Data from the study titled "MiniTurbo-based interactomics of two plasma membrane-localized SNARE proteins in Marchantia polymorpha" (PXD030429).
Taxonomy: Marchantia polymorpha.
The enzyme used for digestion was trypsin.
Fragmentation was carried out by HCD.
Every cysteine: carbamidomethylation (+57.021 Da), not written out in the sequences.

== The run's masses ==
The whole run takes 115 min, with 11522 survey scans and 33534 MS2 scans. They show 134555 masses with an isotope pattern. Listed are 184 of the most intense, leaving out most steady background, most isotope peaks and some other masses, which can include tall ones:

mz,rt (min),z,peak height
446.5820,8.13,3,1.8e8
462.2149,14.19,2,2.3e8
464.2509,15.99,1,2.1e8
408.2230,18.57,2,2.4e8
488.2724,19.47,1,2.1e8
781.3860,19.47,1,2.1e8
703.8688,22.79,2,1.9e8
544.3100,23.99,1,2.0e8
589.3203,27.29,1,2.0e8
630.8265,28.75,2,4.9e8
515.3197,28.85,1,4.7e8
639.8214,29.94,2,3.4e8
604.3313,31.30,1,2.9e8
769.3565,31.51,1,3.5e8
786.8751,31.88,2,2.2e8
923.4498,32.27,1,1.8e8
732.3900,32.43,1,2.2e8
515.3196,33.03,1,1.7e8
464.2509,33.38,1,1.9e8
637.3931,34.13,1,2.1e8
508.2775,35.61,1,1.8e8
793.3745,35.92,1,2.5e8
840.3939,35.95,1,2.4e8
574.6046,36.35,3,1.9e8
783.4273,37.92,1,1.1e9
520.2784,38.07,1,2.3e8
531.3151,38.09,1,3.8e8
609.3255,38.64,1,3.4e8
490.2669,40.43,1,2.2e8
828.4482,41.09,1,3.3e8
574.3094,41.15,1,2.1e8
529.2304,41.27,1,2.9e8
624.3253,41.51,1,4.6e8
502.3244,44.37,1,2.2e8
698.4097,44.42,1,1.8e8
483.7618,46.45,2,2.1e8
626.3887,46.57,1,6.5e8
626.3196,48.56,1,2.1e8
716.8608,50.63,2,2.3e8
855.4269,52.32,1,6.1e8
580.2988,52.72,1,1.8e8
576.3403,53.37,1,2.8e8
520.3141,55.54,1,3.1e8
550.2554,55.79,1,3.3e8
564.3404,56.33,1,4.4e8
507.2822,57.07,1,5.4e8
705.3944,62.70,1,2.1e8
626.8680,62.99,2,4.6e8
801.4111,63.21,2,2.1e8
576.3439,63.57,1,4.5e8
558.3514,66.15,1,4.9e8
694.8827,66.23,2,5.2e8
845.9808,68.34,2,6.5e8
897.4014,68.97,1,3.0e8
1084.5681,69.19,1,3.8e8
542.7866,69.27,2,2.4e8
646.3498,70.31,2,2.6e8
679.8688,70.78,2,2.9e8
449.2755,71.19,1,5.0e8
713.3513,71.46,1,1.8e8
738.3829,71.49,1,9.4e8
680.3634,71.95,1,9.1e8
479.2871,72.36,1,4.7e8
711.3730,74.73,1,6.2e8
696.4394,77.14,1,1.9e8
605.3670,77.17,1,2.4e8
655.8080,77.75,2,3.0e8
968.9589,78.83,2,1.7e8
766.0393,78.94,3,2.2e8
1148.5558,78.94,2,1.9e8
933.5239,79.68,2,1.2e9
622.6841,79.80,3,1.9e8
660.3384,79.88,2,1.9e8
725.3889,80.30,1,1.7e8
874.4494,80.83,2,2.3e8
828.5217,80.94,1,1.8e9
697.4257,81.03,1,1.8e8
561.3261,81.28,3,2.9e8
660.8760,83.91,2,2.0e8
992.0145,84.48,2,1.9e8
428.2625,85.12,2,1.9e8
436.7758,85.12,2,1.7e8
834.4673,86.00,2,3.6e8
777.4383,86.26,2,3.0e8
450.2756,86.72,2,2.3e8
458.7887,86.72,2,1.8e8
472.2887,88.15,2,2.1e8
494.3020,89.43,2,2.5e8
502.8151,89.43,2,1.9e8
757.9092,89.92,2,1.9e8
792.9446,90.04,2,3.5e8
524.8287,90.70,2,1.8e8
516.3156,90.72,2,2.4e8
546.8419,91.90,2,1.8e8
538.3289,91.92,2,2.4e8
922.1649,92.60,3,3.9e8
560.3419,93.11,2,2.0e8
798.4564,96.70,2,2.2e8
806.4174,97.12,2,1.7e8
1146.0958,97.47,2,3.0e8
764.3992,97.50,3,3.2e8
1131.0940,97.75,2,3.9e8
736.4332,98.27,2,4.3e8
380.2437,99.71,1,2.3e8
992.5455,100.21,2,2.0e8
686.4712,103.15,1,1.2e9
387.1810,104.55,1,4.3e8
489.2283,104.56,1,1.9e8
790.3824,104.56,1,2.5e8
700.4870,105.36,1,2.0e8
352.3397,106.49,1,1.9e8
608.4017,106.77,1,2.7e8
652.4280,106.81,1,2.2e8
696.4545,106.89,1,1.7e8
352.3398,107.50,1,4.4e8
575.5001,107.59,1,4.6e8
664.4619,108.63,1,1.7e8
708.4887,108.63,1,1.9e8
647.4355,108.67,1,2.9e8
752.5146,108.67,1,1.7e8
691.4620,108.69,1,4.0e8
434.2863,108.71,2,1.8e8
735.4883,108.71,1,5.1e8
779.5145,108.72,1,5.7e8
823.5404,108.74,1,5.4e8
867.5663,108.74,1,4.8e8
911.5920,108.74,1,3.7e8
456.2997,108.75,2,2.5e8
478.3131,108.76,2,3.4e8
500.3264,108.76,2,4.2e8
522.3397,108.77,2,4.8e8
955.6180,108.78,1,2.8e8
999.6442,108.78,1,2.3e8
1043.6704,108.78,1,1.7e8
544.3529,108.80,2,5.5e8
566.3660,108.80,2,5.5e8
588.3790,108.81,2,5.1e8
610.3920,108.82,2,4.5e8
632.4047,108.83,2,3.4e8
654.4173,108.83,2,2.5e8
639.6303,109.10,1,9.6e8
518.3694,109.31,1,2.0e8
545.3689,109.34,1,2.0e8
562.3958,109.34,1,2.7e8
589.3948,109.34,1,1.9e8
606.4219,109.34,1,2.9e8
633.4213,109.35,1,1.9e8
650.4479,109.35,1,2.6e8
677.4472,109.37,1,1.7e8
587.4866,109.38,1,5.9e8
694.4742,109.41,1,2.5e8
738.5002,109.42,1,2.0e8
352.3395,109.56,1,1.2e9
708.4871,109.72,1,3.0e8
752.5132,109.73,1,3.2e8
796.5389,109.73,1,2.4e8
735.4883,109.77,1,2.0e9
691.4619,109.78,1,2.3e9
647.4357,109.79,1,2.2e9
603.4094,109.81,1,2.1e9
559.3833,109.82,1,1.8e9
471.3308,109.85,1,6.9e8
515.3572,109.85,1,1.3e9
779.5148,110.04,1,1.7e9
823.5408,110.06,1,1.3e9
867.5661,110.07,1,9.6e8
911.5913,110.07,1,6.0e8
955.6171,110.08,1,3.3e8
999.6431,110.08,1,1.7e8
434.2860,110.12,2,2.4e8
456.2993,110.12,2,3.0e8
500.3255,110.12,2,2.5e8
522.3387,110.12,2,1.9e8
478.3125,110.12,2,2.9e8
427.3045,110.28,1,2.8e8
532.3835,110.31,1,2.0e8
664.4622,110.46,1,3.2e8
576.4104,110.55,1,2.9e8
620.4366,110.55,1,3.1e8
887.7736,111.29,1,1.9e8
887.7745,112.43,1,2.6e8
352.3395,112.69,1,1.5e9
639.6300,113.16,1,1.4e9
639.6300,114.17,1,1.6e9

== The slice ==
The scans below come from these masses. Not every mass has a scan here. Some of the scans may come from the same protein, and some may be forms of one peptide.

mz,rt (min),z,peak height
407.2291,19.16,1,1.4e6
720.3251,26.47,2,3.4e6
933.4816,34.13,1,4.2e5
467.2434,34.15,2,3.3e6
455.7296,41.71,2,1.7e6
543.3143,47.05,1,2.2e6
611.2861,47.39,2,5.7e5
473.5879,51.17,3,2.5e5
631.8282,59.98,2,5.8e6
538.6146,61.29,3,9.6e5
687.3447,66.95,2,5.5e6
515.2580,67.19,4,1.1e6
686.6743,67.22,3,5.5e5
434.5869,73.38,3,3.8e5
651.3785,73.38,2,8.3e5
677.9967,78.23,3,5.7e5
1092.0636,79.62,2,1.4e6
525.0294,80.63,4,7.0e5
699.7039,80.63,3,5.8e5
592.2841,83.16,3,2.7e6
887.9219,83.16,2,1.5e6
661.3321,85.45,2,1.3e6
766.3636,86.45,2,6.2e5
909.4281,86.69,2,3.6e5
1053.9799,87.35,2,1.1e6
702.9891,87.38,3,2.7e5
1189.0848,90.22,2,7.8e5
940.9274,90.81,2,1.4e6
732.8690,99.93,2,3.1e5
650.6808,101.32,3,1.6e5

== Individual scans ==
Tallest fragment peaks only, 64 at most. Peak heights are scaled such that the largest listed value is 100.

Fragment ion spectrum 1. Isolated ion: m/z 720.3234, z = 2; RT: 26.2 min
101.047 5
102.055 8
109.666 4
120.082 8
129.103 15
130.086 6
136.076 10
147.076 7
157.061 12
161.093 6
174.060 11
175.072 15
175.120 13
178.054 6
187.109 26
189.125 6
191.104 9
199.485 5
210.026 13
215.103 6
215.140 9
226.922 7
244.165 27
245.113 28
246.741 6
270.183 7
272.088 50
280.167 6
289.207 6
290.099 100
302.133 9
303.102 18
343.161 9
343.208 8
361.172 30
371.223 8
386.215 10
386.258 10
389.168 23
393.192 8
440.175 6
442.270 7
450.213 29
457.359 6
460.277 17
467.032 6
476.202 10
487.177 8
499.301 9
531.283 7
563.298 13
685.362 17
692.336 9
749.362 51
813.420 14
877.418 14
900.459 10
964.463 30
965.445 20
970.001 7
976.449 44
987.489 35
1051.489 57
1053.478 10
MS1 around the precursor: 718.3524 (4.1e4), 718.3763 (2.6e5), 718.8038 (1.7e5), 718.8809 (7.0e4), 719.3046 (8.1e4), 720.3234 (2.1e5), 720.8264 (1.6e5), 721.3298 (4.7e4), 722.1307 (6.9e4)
Best match: SSDVSSQGEIGM[Oxidation]AR
P(correct): 0.99
Fragment annotation: imm E 102.055 | a2 147.076 | b2-H2O 157.061 | b2 175.072 | y1 175.120 | internal VS 187.109 | internal DV 215.103 | b3-H2O 272.088 | b3 290.099 | internal SDV 302.133 | a4 361.172 | y4-CH4SO 386.215 | b4 389.168 | y3 393.192 | y4 450.213 | b5 476.202 | y5-CH4SO 499.301 | y5 563.298 | y7-CH4SO 685.362 | y6 692.336 | y7 749.362 | y8-CH4SO 813.420 | y8 877.418 | y9-CH4SO 900.459 | y9 964.463 | y10-CH4SO 987.489 | y10 1051.489

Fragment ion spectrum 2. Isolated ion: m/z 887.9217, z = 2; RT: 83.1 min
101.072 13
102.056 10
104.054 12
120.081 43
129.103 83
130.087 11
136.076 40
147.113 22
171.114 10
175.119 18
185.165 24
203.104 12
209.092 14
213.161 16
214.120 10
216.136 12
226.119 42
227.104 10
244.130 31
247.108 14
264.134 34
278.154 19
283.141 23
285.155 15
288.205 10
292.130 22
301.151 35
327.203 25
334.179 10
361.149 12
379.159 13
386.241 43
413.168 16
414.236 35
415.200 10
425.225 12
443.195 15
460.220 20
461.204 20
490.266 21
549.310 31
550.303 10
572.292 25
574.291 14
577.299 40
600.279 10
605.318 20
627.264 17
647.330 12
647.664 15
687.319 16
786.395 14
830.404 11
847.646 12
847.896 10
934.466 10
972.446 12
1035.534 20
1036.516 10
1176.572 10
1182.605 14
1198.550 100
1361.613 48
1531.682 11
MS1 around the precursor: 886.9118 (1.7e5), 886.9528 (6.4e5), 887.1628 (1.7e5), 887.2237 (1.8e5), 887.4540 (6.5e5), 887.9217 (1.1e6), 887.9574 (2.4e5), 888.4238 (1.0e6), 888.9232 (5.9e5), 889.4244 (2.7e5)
Best match: DKGIYPEADVDFFMK
P(correct): 0.99
Fragment annotation: imm E 102.056 | imm M 104.054 | imm F 120.081 | y1-H2O 129.103 | y1-NH3 130.087 | imm Y 136.076 | y1 147.113 | internal GI 171.114 | a2 216.136 | b2-H2O 226.119 | b2-NH3 227.104 | b2 244.130 | y2 278.154 | b3-H2O 283.141 | b3 301.151 | internal GIY 334.179 | a4 386.241 | internal PEAD 413.168 | b4 414.236 | y3 425.225 | internal YPEA 461.204 | y4 572.292 | b5 577.299 | internal PEADVD 627.264 | y5 687.319 | y6 786.395 | y14(2+) 830.404 | y8 972.446 | y10 1198.550 | y11 1361.613

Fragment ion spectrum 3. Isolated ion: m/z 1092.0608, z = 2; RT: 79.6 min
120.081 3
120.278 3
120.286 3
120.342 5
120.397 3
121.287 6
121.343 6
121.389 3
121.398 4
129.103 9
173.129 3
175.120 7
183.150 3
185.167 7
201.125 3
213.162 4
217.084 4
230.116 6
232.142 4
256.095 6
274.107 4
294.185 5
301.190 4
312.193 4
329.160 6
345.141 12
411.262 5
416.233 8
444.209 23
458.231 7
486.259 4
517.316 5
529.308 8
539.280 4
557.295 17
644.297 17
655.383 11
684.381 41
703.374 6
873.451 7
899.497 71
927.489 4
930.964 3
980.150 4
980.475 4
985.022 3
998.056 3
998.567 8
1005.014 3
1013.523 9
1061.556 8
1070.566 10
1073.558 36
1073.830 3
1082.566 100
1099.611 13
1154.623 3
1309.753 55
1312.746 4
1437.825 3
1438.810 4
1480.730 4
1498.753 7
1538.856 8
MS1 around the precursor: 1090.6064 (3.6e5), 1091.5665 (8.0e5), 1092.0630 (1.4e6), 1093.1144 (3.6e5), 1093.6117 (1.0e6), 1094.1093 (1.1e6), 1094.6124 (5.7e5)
Best match: GRDSLDRVEEILDGGAVGPAR at M+1
P(correct): 0.45
Fragment annotation: y1 175.120 | b3 329.160 | b6 644.297 | y8 684.381 | y18(2+) 927.489 | y19(2+) 985.022 | parent-H2O(2+) 1082.566 | y12 1154.623 | b13-H2O 1480.730 | b13 1498.753 | y15 1538.856

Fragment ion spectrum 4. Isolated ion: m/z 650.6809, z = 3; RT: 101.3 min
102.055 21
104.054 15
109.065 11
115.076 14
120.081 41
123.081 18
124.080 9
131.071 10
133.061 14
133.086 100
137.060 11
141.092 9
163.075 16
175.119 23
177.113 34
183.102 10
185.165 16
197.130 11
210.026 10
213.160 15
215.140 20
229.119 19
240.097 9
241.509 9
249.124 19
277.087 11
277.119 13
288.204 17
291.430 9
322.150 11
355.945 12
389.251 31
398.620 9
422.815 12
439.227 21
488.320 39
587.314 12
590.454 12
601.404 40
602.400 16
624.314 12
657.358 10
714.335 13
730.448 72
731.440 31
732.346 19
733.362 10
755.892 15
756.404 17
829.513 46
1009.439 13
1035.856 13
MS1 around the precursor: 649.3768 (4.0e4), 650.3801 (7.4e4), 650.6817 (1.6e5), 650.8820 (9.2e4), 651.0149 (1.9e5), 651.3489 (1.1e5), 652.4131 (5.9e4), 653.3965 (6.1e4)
Best match: EFVEQVM[Oxidation]ELVELVTLR
P(correct): 0.99
Fragment annotation: a1 102.055 | imm M 104.054 | imm F 120.081 | y1 175.119 | internal LV-CO 185.165 | internal TL-H2O 197.130 | internal LV 213.160 | internal TL 215.140 | internal VE 229.119 | a2 249.124 | internal M[Oxidation]E 277.087 | b2 277.119 | y2 288.204 | y3 389.251 | y4 488.320 | y5 601.404 | y6 730.448 | y7 829.513

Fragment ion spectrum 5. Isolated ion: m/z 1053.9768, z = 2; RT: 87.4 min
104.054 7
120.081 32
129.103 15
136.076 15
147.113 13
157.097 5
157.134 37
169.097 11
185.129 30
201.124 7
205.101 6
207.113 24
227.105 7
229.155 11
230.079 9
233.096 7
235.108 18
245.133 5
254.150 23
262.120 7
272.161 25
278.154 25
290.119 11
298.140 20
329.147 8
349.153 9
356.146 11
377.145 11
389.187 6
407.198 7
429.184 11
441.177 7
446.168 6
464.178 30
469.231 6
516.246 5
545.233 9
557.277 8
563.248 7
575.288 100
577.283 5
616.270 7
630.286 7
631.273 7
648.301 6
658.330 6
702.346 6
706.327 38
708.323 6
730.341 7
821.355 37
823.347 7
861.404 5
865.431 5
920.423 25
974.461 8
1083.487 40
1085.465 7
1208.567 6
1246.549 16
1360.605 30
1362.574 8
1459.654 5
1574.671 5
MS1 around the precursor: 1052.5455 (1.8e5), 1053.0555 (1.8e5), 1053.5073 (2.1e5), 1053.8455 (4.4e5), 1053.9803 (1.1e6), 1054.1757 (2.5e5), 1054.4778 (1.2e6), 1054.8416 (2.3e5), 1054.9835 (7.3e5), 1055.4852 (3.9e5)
Best match: AISFNDVNYYVDMPAEMK
P(correct): 0.99
Fragment annotation: imm M 104.054 | imm F 120.081 | y1-H2O 129.103 | imm Y 136.076 | y1 147.113 | a2 157.134 | internal PA 169.097 | b2 185.129 | internal IS 201.124 | internal SF-CO 207.113 | internal ND 230.079 | internal SF 235.108 | b3-H2O 254.150 | internal FN 262.120 | b3 272.161 | y2 278.154 | internal PAE 298.140 | internal NDV 329.147 | internal SFN 349.153 | internal FND 377.145 | y3-H2O 389.187 | y3 407.198 | internal MPAE 429.184 | internal NYY 441.177 | internal SFND 464.178 | b5-NH3 516.246 | y5-H2O 557.277 | y5 575.288 | b6-H2O 630.286 | b6-NH3 631.273 | b6 648.301 | y6 706.327 | y12(2+) 730.341 | y7 821.355 | b8 861.404 | y8 920.423 | y9 1083.487 | y10 1246.549 | y11 1360.605 | y12 1459.654

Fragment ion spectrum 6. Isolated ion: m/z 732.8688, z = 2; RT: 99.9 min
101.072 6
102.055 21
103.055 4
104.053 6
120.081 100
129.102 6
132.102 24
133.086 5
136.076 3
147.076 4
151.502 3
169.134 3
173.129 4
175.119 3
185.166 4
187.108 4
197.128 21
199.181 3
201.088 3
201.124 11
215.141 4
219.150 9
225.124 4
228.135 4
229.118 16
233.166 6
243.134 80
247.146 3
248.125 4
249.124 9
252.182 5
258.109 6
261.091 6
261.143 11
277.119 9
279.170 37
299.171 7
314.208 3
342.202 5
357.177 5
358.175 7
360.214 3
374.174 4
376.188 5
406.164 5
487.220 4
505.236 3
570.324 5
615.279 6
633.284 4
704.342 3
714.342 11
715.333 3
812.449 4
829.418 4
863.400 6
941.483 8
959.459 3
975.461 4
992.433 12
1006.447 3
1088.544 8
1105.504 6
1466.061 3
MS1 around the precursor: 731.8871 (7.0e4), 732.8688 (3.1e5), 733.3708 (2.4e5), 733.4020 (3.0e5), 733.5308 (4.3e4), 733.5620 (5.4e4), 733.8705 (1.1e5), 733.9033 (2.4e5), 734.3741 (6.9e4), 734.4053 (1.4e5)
Best match: EFVEQVMELVEL
P(correct): 0.99
Fragment annotation: imm Q 101.072 | a1 102.055 | imm M 104.053 | imm F 120.081 | y1 132.102 | internal VE-CO 201.124 | internal FV-CO 219.150 | internal QV 228.135 | internal VE 229.118 | y2-H2O 243.134 | internal FV 247.146 | a2 249.124 | internal EQ 258.109 | internal ME 261.091 | y2 261.143 | b2 277.119 | y3-H2O 342.202 | internal VEQ 357.177 | b3-H2O 358.175 | y3 360.214 | internal MEL 374.174 | b3 376.188 | b4-H2O 487.220 | b4 505.236 | b5-H2O 615.279 | b5 633.284 | b6-H2O 714.342 | b6-NH3 715.333 | b7 863.400 | b8 992.433 | b9 1105.504

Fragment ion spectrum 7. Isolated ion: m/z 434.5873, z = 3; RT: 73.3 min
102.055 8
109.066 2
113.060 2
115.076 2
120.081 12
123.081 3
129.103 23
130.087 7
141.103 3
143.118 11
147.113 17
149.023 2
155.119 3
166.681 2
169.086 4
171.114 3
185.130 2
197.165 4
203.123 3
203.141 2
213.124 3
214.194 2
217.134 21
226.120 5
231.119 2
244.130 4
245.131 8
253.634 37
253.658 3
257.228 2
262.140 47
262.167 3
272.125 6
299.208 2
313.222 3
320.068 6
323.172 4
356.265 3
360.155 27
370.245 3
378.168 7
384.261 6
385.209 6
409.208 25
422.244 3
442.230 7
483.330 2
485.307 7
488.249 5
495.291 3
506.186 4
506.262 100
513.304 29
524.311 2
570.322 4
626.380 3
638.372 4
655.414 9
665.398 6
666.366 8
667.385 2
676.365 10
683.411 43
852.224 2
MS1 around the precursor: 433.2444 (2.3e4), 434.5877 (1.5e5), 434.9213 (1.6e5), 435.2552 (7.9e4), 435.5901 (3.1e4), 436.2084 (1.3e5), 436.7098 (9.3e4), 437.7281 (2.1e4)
Best match: KLAAELGIPFDK
P(correct): 0.99
Fragment annotation: imm E 102.055 | imm F 120.081 | y1-H2O 129.103 | y1-NH3 130.087 | internal LG-CO 143.118 | y1 147.113 | internal LG 171.114 | internal LA 185.130 | a2 214.194 | y2-H2O 244.130 | y4(2+) 253.634 | y2 262.140 | internal AAE 272.125 | b3 313.222 | a4 356.265 | internal PFD 360.155 | b4 384.261 | internal LAAE 385.209 | y3 409.208 | a5 485.307 | y4-H2O 488.249 | b5-H2O 495.291 | y4 506.262 | b5 513.304 | a7 655.414 | b7-H2O 665.398 | y6 676.365 | b7 683.411

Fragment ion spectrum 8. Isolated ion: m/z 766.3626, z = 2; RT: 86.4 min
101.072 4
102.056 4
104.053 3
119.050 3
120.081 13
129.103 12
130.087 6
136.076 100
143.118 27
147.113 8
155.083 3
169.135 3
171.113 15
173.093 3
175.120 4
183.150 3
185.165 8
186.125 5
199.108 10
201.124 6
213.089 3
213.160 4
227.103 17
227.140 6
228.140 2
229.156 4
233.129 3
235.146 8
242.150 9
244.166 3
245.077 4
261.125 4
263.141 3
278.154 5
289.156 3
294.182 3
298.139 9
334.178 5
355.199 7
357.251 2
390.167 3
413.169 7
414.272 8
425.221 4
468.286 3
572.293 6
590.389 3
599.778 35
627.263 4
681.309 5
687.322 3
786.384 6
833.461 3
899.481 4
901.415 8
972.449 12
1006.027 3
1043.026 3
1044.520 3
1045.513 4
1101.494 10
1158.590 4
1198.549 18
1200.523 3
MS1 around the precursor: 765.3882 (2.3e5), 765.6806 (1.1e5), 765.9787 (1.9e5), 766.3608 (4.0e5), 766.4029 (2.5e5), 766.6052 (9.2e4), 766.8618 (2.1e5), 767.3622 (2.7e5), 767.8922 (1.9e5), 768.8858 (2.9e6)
Compared with scan 2, the neutral mass is about 243.12 Da lighter. Recurring here: scan 2's y1, y2, y3, y4, y5, y6, y8 and y10. Moved by the same mass: that scan's b4 to 171.113 (b2 here), b5 to 334.178 (b3 here).
Best match: GIYPEADVDFFMK
P(correct): 0.99
Fragment annotation: imm E 102.056 | imm M 104.053 | imm F 120.081 | y1-H2O 129.103 | y1-NH3 130.087 | imm Y 136.076 | a2 143.118 | y1 147.113 | b2 171.113 | internal PE-CO 199.108 | internal PE 227.103 | y2-NH3 261.125 | y2 278.154 | internal PEA 298.139 | b3 334.178 | internal YPE 390.167 | internal PEAD 413.169 | y3 425.221 | y4 572.293 | y10(2+) 599.778 | internal PEADVD 627.263 | y11(2+) 681.309 | y5 687.322 | y6 786.384 | y7 901.415 | y8 972.449 | y9 1101.494 | y10 1198.549

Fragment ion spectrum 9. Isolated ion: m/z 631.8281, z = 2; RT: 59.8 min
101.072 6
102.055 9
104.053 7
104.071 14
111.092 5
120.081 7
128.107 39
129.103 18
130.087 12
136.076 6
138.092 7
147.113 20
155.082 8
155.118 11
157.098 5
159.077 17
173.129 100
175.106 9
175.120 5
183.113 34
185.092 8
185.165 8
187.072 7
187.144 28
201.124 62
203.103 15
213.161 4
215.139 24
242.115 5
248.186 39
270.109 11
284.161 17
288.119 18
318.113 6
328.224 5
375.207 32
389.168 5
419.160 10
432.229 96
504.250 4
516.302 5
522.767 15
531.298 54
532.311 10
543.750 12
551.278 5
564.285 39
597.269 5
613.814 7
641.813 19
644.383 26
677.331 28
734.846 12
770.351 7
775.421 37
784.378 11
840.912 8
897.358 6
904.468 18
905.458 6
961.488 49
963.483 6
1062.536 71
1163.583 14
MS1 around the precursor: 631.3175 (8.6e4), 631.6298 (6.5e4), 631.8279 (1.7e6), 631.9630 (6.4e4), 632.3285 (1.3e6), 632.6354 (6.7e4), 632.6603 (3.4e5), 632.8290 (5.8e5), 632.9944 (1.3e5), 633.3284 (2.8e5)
Best match: VTTGEMIVGPMK
P(correct): 0.80
Alternatives: VTTGEMLVGPMK (confidence 0.20)
Leucine and isoleucine cannot be told apart here.
Fragment annotation, taking the likeliest candidate: imm E 102.055 | imm M 104.053 | y1-H2O 129.103 | y1-NH3 130.087 | y1 147.113 | internal GP 155.082 | internal VG 157.098 | internal TG 159.077 | a2 173.129 | internal TT-CO 175.106 | b2-H2O 183.113 | internal TT-H2O 185.092 | internal IV-CO 185.165 | internal GE 187.072 | b2 201.124 | internal TT 203.103 | internal IV 213.161 | internal TGE-H2O 270.109 | b3-H2O 284.161 | internal TGE 288.119 | internal GEM 318.113 | y3 375.207 | internal TTGE 389.168 | internal TGEM 419.160 | y4 432.229 | y10-H2O(2+) 522.767 | y5 531.298 | y6 644.383 | y7 775.421 | y8 904.468 | y9 961.488 | y10 1062.536 | y11 1163.583

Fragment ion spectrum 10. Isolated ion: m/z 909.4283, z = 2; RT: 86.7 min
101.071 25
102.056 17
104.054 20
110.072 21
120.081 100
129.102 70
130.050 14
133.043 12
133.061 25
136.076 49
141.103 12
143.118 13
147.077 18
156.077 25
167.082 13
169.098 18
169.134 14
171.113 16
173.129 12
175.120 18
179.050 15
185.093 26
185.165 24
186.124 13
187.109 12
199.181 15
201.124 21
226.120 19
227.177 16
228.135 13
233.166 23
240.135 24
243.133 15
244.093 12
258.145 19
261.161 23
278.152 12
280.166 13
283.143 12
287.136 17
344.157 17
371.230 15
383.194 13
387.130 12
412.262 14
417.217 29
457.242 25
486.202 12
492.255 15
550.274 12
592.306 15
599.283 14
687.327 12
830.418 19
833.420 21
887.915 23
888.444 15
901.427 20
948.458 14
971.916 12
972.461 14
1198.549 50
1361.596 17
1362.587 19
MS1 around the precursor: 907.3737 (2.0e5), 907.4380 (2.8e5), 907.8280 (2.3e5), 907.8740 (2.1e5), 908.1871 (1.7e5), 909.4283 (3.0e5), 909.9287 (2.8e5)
Against scan 2, this peptide measures about 43.01 Da heavier. Recurring here: that scan's y2, y5, y8, y10, y11 and y14(2+). Moved by the same mass: that scan's b2 to 287.136, b3 to 344.157, b4 to 457.242.
Best match: [Carbamyl]-DKGIYPEADVDFFMK
P(correct): 0.80
Alternatives: DK[Carbamyl]GIYPEADVDFFMK (confidence 0.10)
Too few site-determining ions to place the modification firmly.
Fragment annotation, taking the likeliest candidate: imm E 102.056 | imm M 104.054 | imm F 120.081 | y1-H2O 129.102 | imm Y 136.076 | y2 278.152 | b2 287.136 | b3 344.157 | b4 457.242 | y5 687.327 | y14(2+) 830.418 | y7 901.427 | y8 972.461 | y10 1198.549 | y11 1361.596

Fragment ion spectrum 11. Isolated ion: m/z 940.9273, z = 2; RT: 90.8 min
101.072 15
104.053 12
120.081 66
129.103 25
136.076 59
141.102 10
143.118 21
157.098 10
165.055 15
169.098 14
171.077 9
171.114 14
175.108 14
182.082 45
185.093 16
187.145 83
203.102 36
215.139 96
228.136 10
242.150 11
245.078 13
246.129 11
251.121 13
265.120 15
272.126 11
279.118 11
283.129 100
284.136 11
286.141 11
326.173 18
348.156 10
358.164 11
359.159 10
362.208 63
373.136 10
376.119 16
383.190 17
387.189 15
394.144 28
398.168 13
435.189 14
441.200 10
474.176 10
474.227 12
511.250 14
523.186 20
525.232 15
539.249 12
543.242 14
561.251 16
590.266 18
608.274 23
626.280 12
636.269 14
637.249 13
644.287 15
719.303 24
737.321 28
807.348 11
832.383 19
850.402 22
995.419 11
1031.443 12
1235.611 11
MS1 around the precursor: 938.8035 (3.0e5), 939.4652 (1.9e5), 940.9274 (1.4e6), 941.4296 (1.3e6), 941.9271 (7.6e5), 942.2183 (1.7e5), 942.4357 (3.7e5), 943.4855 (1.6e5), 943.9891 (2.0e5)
Best match: TLFMDEISTGLDSSTTY
P(correct): 0.90
Fragment annotation: imm M 104.053 | imm F 120.081 | imm Y 136.076 | internal GL-CO 143.118 | internal GL 171.114 | internal TT-CO 175.108 | y1 182.082 | internal TT-H2O 185.093 | a2 187.145 | internal TT 203.102 | b2 215.139 | internal DE 245.078 | internal FM-CO 251.121 | y2-H2O 265.120 | internal FM 279.118 | y2 283.129 | internal GLD 286.141 | internal DEI 358.164 | b3 362.208 | internal MDE 376.119 | internal TGLD 387.189 | internal FMD 394.144 | internal FMDE 523.186 | b5-H2O 590.266 | b5 608.274 | b6-H2O 719.303 | b6 737.321 | b7 850.402

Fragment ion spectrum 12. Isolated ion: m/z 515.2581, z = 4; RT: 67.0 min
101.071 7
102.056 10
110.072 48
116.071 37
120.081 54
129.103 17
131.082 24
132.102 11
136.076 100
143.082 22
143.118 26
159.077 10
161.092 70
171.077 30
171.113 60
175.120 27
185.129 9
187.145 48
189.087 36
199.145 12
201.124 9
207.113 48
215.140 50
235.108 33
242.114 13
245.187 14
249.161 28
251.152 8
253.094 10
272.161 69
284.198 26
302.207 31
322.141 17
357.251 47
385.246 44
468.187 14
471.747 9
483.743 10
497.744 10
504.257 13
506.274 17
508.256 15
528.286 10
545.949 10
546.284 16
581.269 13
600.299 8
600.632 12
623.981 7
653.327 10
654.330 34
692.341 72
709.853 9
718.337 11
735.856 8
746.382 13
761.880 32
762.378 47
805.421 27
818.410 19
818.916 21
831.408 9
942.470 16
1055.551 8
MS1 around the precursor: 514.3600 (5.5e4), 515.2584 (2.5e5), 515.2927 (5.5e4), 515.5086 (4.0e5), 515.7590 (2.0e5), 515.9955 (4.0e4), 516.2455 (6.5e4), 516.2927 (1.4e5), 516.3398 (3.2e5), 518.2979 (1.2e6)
Best match: TSAYISQHDLHIGEMTVR
P(correct): 0.99
Fragment annotation: imm Q 101.071 | imm E 102.056 | imm H 110.072 | imm Y 136.076 | a2 161.092 | b2-H2O 171.077 | y1 175.120 | b2 189.087 | b3-H2O 242.114 | internal SAY 322.141 | internal SQHD 468.187 | y8(2+) 471.747 | y4 506.274 | y13(3+) 508.256 | y9(2+) 528.286 | y14(3+) 545.949 | y14(3+) M+1 546.284 | y15(3+) 600.299 | y15(3+) M+1 600.632 | y16(3+) 623.981 | y11(2+) 654.330 | y6 692.341 | y12-NH3(2+) 709.853 | y13(2+) 761.880 | y13(2+) M+1 762.378 | y7 805.421 | y14(2+) 818.410 | y14(2+) M+1 818.916 | y8 942.470 | y9 1055.551

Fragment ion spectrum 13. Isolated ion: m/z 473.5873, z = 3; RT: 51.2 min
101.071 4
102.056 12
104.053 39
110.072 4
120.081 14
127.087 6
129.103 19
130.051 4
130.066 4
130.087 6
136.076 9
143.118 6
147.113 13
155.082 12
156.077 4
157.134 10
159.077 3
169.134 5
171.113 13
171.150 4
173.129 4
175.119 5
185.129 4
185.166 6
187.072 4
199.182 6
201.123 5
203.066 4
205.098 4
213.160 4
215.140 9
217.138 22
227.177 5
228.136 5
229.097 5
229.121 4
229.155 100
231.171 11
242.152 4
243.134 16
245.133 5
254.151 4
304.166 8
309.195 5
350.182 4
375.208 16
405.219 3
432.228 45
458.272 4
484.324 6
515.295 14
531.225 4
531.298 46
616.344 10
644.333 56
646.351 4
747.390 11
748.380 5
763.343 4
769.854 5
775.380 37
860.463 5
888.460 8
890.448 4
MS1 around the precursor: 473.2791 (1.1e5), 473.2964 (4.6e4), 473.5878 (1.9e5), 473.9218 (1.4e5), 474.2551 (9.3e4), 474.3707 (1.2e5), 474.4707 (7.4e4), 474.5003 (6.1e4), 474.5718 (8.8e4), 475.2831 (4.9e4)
Best match: RVTTGEMIVGPMK
P(correct): 0.80
Alternatives: RVTTGEMLVGPMK (confidence 0.20)
Leucine and isoleucine cannot be told apart here.
Fragment annotation, taking the likeliest candidate: imm E 102.056 | imm M 104.053 | y1-H2O 129.103 | y1-NH3 130.087 | y1 147.113 | internal VGP 254.151 | y3 375.208 | y4 432.228 | b4 458.272 | b5 515.295 | y5 531.298 | a6 616.344 | b6 644.333 | b7 775.380 | a8 860.463 | b8 888.460

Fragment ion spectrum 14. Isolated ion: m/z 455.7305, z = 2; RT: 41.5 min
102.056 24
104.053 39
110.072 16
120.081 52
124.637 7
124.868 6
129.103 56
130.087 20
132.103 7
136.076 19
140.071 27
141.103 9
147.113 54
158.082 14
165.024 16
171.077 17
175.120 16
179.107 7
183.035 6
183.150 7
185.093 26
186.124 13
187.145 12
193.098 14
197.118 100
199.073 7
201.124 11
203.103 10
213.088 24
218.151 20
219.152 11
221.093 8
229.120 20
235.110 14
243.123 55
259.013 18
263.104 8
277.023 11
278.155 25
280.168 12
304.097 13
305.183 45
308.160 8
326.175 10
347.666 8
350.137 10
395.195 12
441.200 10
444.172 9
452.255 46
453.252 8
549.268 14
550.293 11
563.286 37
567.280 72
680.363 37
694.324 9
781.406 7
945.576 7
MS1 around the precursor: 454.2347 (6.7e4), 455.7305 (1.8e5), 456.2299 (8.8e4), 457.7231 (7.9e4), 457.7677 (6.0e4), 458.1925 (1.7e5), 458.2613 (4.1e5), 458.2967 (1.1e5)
Best match: ETLDFSAK
P(correct): 0.99
Fragment annotation: a1 102.056 | imm F 120.081 | y1-H2O 129.103 | y1-NH3 130.087 | y1 147.113 | y2-NH3 201.124 | a2 203.103 | b2-H2O 213.088 | y2 218.151 | y3 305.183 | b3-H2O 326.175 | internal DFS 350.137 | b4-H2O 441.200 | y4 452.255 | y5-H2O 549.268 | y5 567.280 | y6 680.363 | y7 781.406

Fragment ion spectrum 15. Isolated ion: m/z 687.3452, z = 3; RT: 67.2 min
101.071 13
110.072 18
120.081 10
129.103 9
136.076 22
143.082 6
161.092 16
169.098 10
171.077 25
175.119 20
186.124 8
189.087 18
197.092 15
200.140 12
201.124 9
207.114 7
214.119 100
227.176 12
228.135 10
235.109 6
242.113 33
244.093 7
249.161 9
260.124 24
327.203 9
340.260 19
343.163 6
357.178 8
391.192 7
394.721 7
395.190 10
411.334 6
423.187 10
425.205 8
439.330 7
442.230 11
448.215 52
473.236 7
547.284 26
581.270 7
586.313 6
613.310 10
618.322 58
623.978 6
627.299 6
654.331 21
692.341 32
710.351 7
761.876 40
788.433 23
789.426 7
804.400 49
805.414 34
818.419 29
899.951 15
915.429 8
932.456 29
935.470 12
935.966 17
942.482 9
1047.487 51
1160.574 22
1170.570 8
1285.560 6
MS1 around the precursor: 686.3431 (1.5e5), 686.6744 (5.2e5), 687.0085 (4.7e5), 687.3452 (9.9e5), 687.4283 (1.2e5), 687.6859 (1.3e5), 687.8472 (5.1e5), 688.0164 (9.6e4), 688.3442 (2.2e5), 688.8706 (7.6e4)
Best match: TSAYISQHDLHIGEMTVR at M+2
P(correct): 0.99
Fragment annotation: imm Q 101.071 | imm H 110.072 | imm Y 136.076 | a2 161.092 | b2-H2O 171.077 | y1 175.119 | b2 189.087 | b3-H2O 242.113 | b3 260.124 | a4 395.190 | b4 423.187 | y16(3+) 623.978 | b11(2+) 627.299 | y11(2+) 654.331 | y6 692.341 | y13(2+) 761.876 | y14(2+) 818.419 | y15(2+) 899.951 | y16(2+) 935.470 | y16(2+) M+1 935.966 | y8 942.482

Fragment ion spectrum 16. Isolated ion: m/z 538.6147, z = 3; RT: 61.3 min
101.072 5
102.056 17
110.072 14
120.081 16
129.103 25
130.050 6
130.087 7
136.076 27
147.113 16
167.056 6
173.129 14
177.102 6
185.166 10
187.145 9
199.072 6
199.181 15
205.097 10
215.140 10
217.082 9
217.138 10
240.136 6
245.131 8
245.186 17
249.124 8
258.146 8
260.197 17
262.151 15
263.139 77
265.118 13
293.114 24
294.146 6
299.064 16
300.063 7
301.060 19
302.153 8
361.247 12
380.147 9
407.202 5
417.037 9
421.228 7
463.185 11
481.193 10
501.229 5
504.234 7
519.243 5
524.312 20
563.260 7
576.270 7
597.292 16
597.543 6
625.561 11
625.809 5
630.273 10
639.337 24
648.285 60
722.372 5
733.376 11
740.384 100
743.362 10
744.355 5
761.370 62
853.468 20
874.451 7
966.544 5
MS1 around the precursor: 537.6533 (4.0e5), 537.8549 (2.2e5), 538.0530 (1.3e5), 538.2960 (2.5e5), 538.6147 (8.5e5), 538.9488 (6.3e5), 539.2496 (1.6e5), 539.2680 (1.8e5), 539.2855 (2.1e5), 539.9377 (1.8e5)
Best match: KESSSELITDYTLK
P(correct): 0.99
Fragment annotation: imm E 102.056 | y1-H2O 129.103 | y1-NH3 130.087 | imm Y 136.076 | y1 147.113 | internal IT-CO 187.145 | internal ES-H2O 199.072 | internal IT 215.140 | internal ES 217.082 | b2-H2O 240.136 | b2 258.146 | y2 260.197 | internal YT 265.118 | y3 361.247 | internal TDY 380.147 | internal TDYT 481.193 | b5-H2O 501.229 | b5 519.243 | y4 524.312 | b6-H2O 630.273 | y5 639.337 | b6 648.285 | y6-H2O 722.372 | a7 733.376 | y6 740.384 | b7 761.370 | y7 853.468 | b8 874.451 | y8 966.544

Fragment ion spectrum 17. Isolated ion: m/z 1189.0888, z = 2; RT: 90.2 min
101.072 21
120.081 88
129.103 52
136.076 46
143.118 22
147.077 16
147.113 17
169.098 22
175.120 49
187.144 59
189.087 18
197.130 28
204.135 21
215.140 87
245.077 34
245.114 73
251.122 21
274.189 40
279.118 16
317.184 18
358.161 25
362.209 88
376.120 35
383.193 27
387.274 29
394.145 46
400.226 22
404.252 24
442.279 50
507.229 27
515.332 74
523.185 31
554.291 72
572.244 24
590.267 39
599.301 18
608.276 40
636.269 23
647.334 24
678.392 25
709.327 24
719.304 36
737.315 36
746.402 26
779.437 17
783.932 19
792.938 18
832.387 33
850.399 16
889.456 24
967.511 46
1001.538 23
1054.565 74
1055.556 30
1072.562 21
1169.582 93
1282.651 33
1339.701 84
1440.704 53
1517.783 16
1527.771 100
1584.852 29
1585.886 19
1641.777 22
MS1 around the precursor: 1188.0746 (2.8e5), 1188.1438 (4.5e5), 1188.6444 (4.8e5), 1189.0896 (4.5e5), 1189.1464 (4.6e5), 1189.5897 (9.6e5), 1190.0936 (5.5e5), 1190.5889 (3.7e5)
Relative to scan 11, this peptide measures about 496.32 Da heavier. Recurring here: scan 11's b2, b3, b5, b6 and b7. Moved by the same mass: scan 11's y1 to 678.392 (y5 here), y2 to 779.437 (y6 here).
Best match: TLFMDEISTGLDSSTTYQIVR
P(correct): 0.99
Fragment annotation: imm Q 101.072 | imm F 120.081 | imm Y 136.076 | y1 175.120 | a2 187.144 | internal ST 189.087 | b2-H2O 197.130 | b2 215.140 | internal DE 245.077 | internal FM-CO 251.122 | y2 274.189 | internal FM 279.118 | internal DEI 358.161 | b3 362.209 | internal MDE 376.120 | y3 387.274 | internal FMD 394.145 | internal LFMD 507.229 | y4 515.332 | internal FMDE 523.185 | b5-H2O 590.267 | b5 608.276 | y5 678.392 | a6 709.327 | b6-H2O 719.304 | b6 737.315 | y6 779.437 | b7-H2O 832.387 | b7 850.399 | y8 967.511 | y9 1054.565 | y10 1169.582 | y11 1282.651 | y12 1339.701 | y13 1440.704 | y14 1527.771

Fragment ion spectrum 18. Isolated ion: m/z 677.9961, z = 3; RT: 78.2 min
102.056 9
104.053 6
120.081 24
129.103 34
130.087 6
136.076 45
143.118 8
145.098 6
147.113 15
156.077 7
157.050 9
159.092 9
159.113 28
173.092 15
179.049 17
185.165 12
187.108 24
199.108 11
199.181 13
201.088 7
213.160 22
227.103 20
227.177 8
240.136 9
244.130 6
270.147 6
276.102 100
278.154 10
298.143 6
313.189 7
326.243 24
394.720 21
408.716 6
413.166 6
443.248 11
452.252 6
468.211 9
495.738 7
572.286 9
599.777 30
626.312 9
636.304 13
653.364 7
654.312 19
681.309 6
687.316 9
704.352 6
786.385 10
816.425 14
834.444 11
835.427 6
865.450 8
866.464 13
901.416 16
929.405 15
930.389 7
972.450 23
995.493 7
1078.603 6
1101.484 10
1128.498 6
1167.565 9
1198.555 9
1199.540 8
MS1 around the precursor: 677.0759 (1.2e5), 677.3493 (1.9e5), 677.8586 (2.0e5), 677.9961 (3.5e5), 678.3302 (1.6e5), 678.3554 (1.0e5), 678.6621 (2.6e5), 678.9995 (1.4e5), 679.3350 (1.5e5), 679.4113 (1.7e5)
Against scan 2, the neutral mass is about 257.14 Da heavier. The peaks in common include scan 2's y1, y2, y4, y5, y6, y8 and y10. Shifted by that mass: scan 2's b5 to 834.444 (b7 here).
Best match: EKDKGIYPEADVDFFMK
P(correct): 0.99
Fragment annotation: a1 102.056 | imm M 104.053 | imm F 120.081 | y1-H2O 129.103 | y1-NH3 130.087 | imm Y 136.076 | y1 147.113 | b2-H2O 240.136 | y2 278.154 | internal PEA 298.143 | b7-H2O(2+) 408.716 | internal PEAD 413.166 | y4 572.286 | y10(2+) 599.777 | b6-H2O 653.364 | y11(2+) 681.309 | y5 687.316 | y6 786.385 | b7-H2O 816.425 | b7 834.444 | y7 901.416 | y8 972.450 | y9 1101.484 | y10 1198.555

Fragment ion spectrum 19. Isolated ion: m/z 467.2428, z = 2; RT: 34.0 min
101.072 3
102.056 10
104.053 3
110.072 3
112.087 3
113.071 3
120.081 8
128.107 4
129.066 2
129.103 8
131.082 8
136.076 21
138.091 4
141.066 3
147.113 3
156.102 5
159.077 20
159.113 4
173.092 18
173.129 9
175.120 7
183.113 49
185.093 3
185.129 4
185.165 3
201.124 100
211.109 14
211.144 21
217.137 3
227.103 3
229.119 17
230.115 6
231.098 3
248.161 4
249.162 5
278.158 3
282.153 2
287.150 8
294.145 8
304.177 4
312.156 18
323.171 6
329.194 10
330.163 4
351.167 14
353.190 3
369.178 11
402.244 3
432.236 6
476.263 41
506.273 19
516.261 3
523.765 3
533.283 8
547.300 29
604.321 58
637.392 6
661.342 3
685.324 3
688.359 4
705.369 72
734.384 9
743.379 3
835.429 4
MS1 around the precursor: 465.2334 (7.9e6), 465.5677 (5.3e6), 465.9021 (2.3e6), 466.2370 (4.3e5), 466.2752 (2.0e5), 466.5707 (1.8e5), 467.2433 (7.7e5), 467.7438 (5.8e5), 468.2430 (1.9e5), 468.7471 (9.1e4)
Best match: EVTGAFRPG
P(correct): 0.99
Fragment annotation: internal GA-CO 101.072 | a1 102.056 | imm R-NH3 112.087 | imm F 120.081 | internal GA 129.066 | internal TG-CO 131.082 | internal TG-H2O 141.066 | internal TG 159.077 | y2 173.092 | a2 201.124 | b2-H2O 211.109 | b2 229.119 | internal TGA 230.115 | internal FR 304.177 | b3-H2O 312.156 | y3 329.194 | b3 330.163 | y7(2+) 353.190 | b4-H2O 369.178 | internal GAFR 432.236 | y4 476.263 | y5 547.300 | y6 604.321 | y7 705.369 | b7-H2O 743.379

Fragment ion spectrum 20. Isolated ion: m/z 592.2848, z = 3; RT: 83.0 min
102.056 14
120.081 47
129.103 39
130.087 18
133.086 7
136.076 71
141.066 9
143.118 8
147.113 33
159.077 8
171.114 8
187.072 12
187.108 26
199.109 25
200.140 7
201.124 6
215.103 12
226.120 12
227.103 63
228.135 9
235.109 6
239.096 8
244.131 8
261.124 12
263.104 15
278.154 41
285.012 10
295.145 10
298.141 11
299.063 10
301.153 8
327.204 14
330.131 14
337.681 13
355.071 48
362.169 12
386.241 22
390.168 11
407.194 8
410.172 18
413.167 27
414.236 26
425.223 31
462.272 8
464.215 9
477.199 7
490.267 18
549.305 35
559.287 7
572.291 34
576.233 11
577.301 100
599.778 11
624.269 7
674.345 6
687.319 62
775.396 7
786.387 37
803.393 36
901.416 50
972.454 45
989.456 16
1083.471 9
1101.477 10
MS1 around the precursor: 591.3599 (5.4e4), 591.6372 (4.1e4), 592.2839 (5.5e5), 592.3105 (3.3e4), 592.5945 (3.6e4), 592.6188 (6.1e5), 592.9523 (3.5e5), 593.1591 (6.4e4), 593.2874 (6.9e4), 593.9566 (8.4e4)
Same neutral mass as scan 2, at another charge and at about the same time. The peaks in common include that scan's b5, y1, y2, y3, y4, y5, y6 and y8.
Best match: DKGIYPEADVDFFMK
P(correct): 0.99
Fragment annotation: imm E 102.056 | imm F 120.081 | y1-H2O 129.103 | y1-NH3 130.087 | imm Y 136.076 | internal GI-CO 143.118 | y1 147.113 | internal AD-CO 159.077 | internal GI 171.114 | internal AD 187.072 | internal DV-CO 187.108 | b4-NH3(2+) 199.109 | internal DV 215.103 | b2-H2O 226.120 | b2-NH3 227.103 | internal DF-CO 235.109 | b2 244.131 | y2-NH3 261.124 | internal DF 263.104 | y2 278.154 | internal FF 295.145 | internal PEA 298.141 | b3 301.153 | internal DVD 330.131 | b6(2+) 337.681 | internal VDF 362.169 | a4 386.241 | internal YPE 390.168 | internal DFF 410.172 | internal PEAD 413.167 | b4 414.236 | y3 425.223 | internal KGIY 462.272 | internal DVDF 477.199 | a5 549.305 | b5-H2O 559.287 | y4 572.291 | b5 577.301 | y10(2+) 599.778 | b6 674.345 | y5 687.319 | a7 775.396 | y6 786.387 | b7 803.393 | y7 901.416 | y8 972.454 | b9 989.456

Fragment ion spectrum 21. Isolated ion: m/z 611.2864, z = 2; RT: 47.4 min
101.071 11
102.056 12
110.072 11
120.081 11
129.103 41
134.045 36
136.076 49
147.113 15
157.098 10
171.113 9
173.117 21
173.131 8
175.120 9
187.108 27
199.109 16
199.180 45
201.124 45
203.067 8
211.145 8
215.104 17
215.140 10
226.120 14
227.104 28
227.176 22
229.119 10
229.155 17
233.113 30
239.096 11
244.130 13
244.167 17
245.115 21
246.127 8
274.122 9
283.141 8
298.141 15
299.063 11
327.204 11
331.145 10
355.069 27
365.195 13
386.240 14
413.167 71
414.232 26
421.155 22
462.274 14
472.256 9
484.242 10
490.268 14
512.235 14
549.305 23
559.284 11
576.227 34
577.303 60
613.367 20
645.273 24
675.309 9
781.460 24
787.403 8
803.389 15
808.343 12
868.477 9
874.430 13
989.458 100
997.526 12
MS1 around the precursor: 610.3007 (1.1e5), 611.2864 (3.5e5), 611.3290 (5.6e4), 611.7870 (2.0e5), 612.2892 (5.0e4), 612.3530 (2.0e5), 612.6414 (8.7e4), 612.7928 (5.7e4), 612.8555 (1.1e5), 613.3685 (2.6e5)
Relative to scan 2, this peptide measures about 553.27 Da lighter. Shared peaks include that scan's b2, b4 and b5. Shifted by that mass: scan 2's y5 to 134.045 (y1 here), y10 to 645.273 (y6 here), y11 to 808.343 (y7 here).
Best match: DKGIYPEADVD
P(correct): 0.99
Fragment annotation: imm E 102.056 | y1 134.045 | imm Y 136.076 | y2-H2O 215.104 | b2-H2O 226.120 | b2-NH3 227.104 | y2 233.113 | b2 244.130 | b3-H2O 283.141 | internal PEA 298.141 | a4 386.240 | internal PEAD 413.167 | b4 414.232 | internal KGIY 462.274 | internal PEADV 512.235 | a5 549.305 | b5-H2O 559.284 | b5 577.303 | y6 645.273 | b7 803.389 | y7 808.343 | b8 874.430 | b9 989.458

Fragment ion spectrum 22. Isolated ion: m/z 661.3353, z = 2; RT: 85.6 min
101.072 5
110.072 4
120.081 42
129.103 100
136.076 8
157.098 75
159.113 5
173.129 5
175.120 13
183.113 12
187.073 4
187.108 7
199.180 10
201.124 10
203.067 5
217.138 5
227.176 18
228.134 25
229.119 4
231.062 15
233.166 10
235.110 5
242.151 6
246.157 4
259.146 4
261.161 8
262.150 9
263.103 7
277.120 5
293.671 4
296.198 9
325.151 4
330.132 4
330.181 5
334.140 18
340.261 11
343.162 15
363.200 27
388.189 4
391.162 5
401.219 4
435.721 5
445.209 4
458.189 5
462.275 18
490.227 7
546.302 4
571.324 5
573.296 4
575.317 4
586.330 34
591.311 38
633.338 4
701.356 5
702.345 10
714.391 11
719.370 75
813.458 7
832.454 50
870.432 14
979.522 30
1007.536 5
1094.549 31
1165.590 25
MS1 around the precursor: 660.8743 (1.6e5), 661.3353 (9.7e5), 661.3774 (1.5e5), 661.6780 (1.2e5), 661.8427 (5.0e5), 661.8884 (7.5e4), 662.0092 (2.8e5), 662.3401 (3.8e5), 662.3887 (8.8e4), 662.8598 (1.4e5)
Best match: GVADFLQEVTSR
P(correct): 0.90
Fragment annotation: imm Q 101.072 | imm F 120.081 | a2 129.103 | b2 157.098 | internal VT-CO 173.129 | y1 175.120 | internal VT-H2O 183.113 | internal AD 187.073 | internal VT 201.124 | b3 228.134 | internal EV 229.119 | internal FL-CO 233.166 | internal DF-CO 235.110 | internal LQ 242.151 | internal FL 261.161 | y2 262.150 | internal DF 263.103 | b4-H2O 325.151 | internal ADF 334.140 | b4 343.162 | y3 363.200 | b5 490.227 | y5-H2O 573.296 | y5 591.311 | y6-H2O 701.356 | y6-NH3 702.345 | y6 719.370 | y7 832.454 | y8 979.522 | y9 1094.549 | y10 1165.590

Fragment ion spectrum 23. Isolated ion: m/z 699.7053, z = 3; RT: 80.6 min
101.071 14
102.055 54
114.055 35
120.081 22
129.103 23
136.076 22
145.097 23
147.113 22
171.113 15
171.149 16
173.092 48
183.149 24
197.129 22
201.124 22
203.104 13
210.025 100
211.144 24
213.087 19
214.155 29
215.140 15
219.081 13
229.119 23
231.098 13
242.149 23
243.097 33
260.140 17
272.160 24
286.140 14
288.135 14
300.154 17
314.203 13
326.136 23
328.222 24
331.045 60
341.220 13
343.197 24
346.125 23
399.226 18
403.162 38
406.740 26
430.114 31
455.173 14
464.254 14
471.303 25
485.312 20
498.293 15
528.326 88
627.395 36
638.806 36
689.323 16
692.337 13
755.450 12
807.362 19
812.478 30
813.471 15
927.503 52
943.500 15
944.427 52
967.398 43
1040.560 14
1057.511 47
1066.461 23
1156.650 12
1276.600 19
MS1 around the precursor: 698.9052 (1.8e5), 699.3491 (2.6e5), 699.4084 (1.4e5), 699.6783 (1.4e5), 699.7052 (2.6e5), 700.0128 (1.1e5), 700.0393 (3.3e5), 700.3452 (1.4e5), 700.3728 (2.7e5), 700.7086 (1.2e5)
Best match: DSLDRVEEILDGGAVGPARK
P(correct): 0.90
Fragment annotation: imm E 102.055 | y1-H2O 129.103 | y1 147.113 | internal LDG 286.140 | y6(2+) 314.203 | internal ILDG 399.226 | y9(2+) 406.740 | y10(2+) 464.254 | y4 471.303 | y5 528.326 | y6 627.395 | y8 755.450 | y9 812.478 | y10 927.503 | b8 944.427 | b9 1057.511

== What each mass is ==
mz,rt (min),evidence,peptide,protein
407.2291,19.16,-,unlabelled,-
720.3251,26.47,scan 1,SSDVSSQGEIGM[Oxidation]AR,ABC transporter domain-containing protein (A0A176WKS9)
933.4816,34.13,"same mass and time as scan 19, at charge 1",EVTGAFRPG,ABC transporter domain-containing protein (A0A176WKS9)
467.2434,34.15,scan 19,EVTGAFRPG,ABC transporter domain-containing protein (A0A176WKS9)
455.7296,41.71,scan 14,ETLDFSAK,ABC transporter domain-containing protein (A0A176WKS9)
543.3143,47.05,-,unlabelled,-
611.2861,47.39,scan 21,DKGIYPEADVD,ABC transporter domain-containing protein (A0A176WKS9)
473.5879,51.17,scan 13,RVTTGEMIVGPMK (I or L uncertain),ABC transporter domain-containing protein (A0A176WKS9)
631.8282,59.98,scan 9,VTTGEMIVGPMK (I or L uncertain),ABC transporter domain-containing protein (A0A176WKS9)
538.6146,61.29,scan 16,KESSSELITDYTLK,ABC transporter domain-containing protein (A0A176WKS9)
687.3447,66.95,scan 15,TSAYISQHDLHIGEMTVR at M+2,ABC transporter domain-containing protein (A0A176WKS9)
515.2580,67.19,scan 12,TSAYISQHDLHIGEMTVR,ABC transporter domain-containing protein (A0A176WKS9)
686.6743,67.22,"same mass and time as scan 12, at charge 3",TSAYISQHDLHIGEMTVR,ABC transporter domain-containing protein (A0A176WKS9)
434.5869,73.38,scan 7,KLAAELGIPFDK,ABC transporter domain-containing protein (A0A176WKS9)
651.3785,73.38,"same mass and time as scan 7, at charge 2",KLAAELGIPFDK,ABC transporter domain-containing protein (A0A176WKS9)
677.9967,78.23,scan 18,EKDKGIYPEADVDFFMK,ABC transporter domain-containing protein (A0A176WKS9)
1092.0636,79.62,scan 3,GRDSLDRVEEILDGGAVGPAR at M+1 (only a guess),"ABC transporter domain-containing protein (A0A176WKS9), if the peptide is right"
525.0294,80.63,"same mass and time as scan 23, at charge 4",DSLDRVEEILDGGAVGPARK,ABC transporter domain-containing protein (A0A176WKS9)
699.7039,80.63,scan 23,DSLDRVEEILDGGAVGPARK,ABC transporter domain-containing protein (A0A176WKS9)
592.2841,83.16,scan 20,DKGIYPEADVDFFMK,ABC transporter domain-containing protein (A0A176WKS9)
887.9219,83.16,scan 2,DKGIYPEADVDFFMK,ABC transporter domain-containing protein (A0A176WKS9)
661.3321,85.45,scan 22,GVADFLQEVTSR,ABC transporter domain-containing protein (A0A176WKS9)
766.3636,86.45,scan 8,GIYPEADVDFFMK,ABC transporter domain-containing protein (A0A176WKS9)
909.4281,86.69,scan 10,[Carbamyl]-DKGIYPEADVDFFMK (site uncertain),ABC transporter domain-containing protein (A0A176WKS9)
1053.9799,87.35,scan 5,AISFNDVNYYVDMPAEMK,ABC transporter domain-containing protein (A0A176WKS9)
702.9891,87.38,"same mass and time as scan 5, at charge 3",AISFNDVNYYVDMPAEMK,ABC transporter domain-containing protein (A0A176WKS9)
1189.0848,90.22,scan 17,TLFMDEISTGLDSSTTYQIVR,ABC transporter domain-containing protein (A0A176WKS9)
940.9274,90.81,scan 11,TLFMDEISTGLDSSTTY,ABC transporter domain-containing protein (A0A176WKS9)
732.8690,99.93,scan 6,EFVEQVMELVEL,ABC transporter domain-containing protein (A0A176WKS9)
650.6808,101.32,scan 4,EFVEQVM[Oxidation]ELVELVTLR,ABC transporter domain-containing protein (A0A176WKS9)

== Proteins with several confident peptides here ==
- Scans 1, 2, 4, 5, 6, 7, 8, 9, 10, 11, 12, 13, 14, 15, 16, 17, 18, 19, 20, 21, 22 and 23: 19 peptides of ABC transporter domain-containing protein (AXG93_673s1320, A0A176WKS9). These scans cover residues 254-279, 297-313, 318-331, 358-391, 455-466, 500-511, 863-876, 886-905, 915-932, 946-954 and 1041-1056 of its 1498 residues. Scan 3 may belong here too.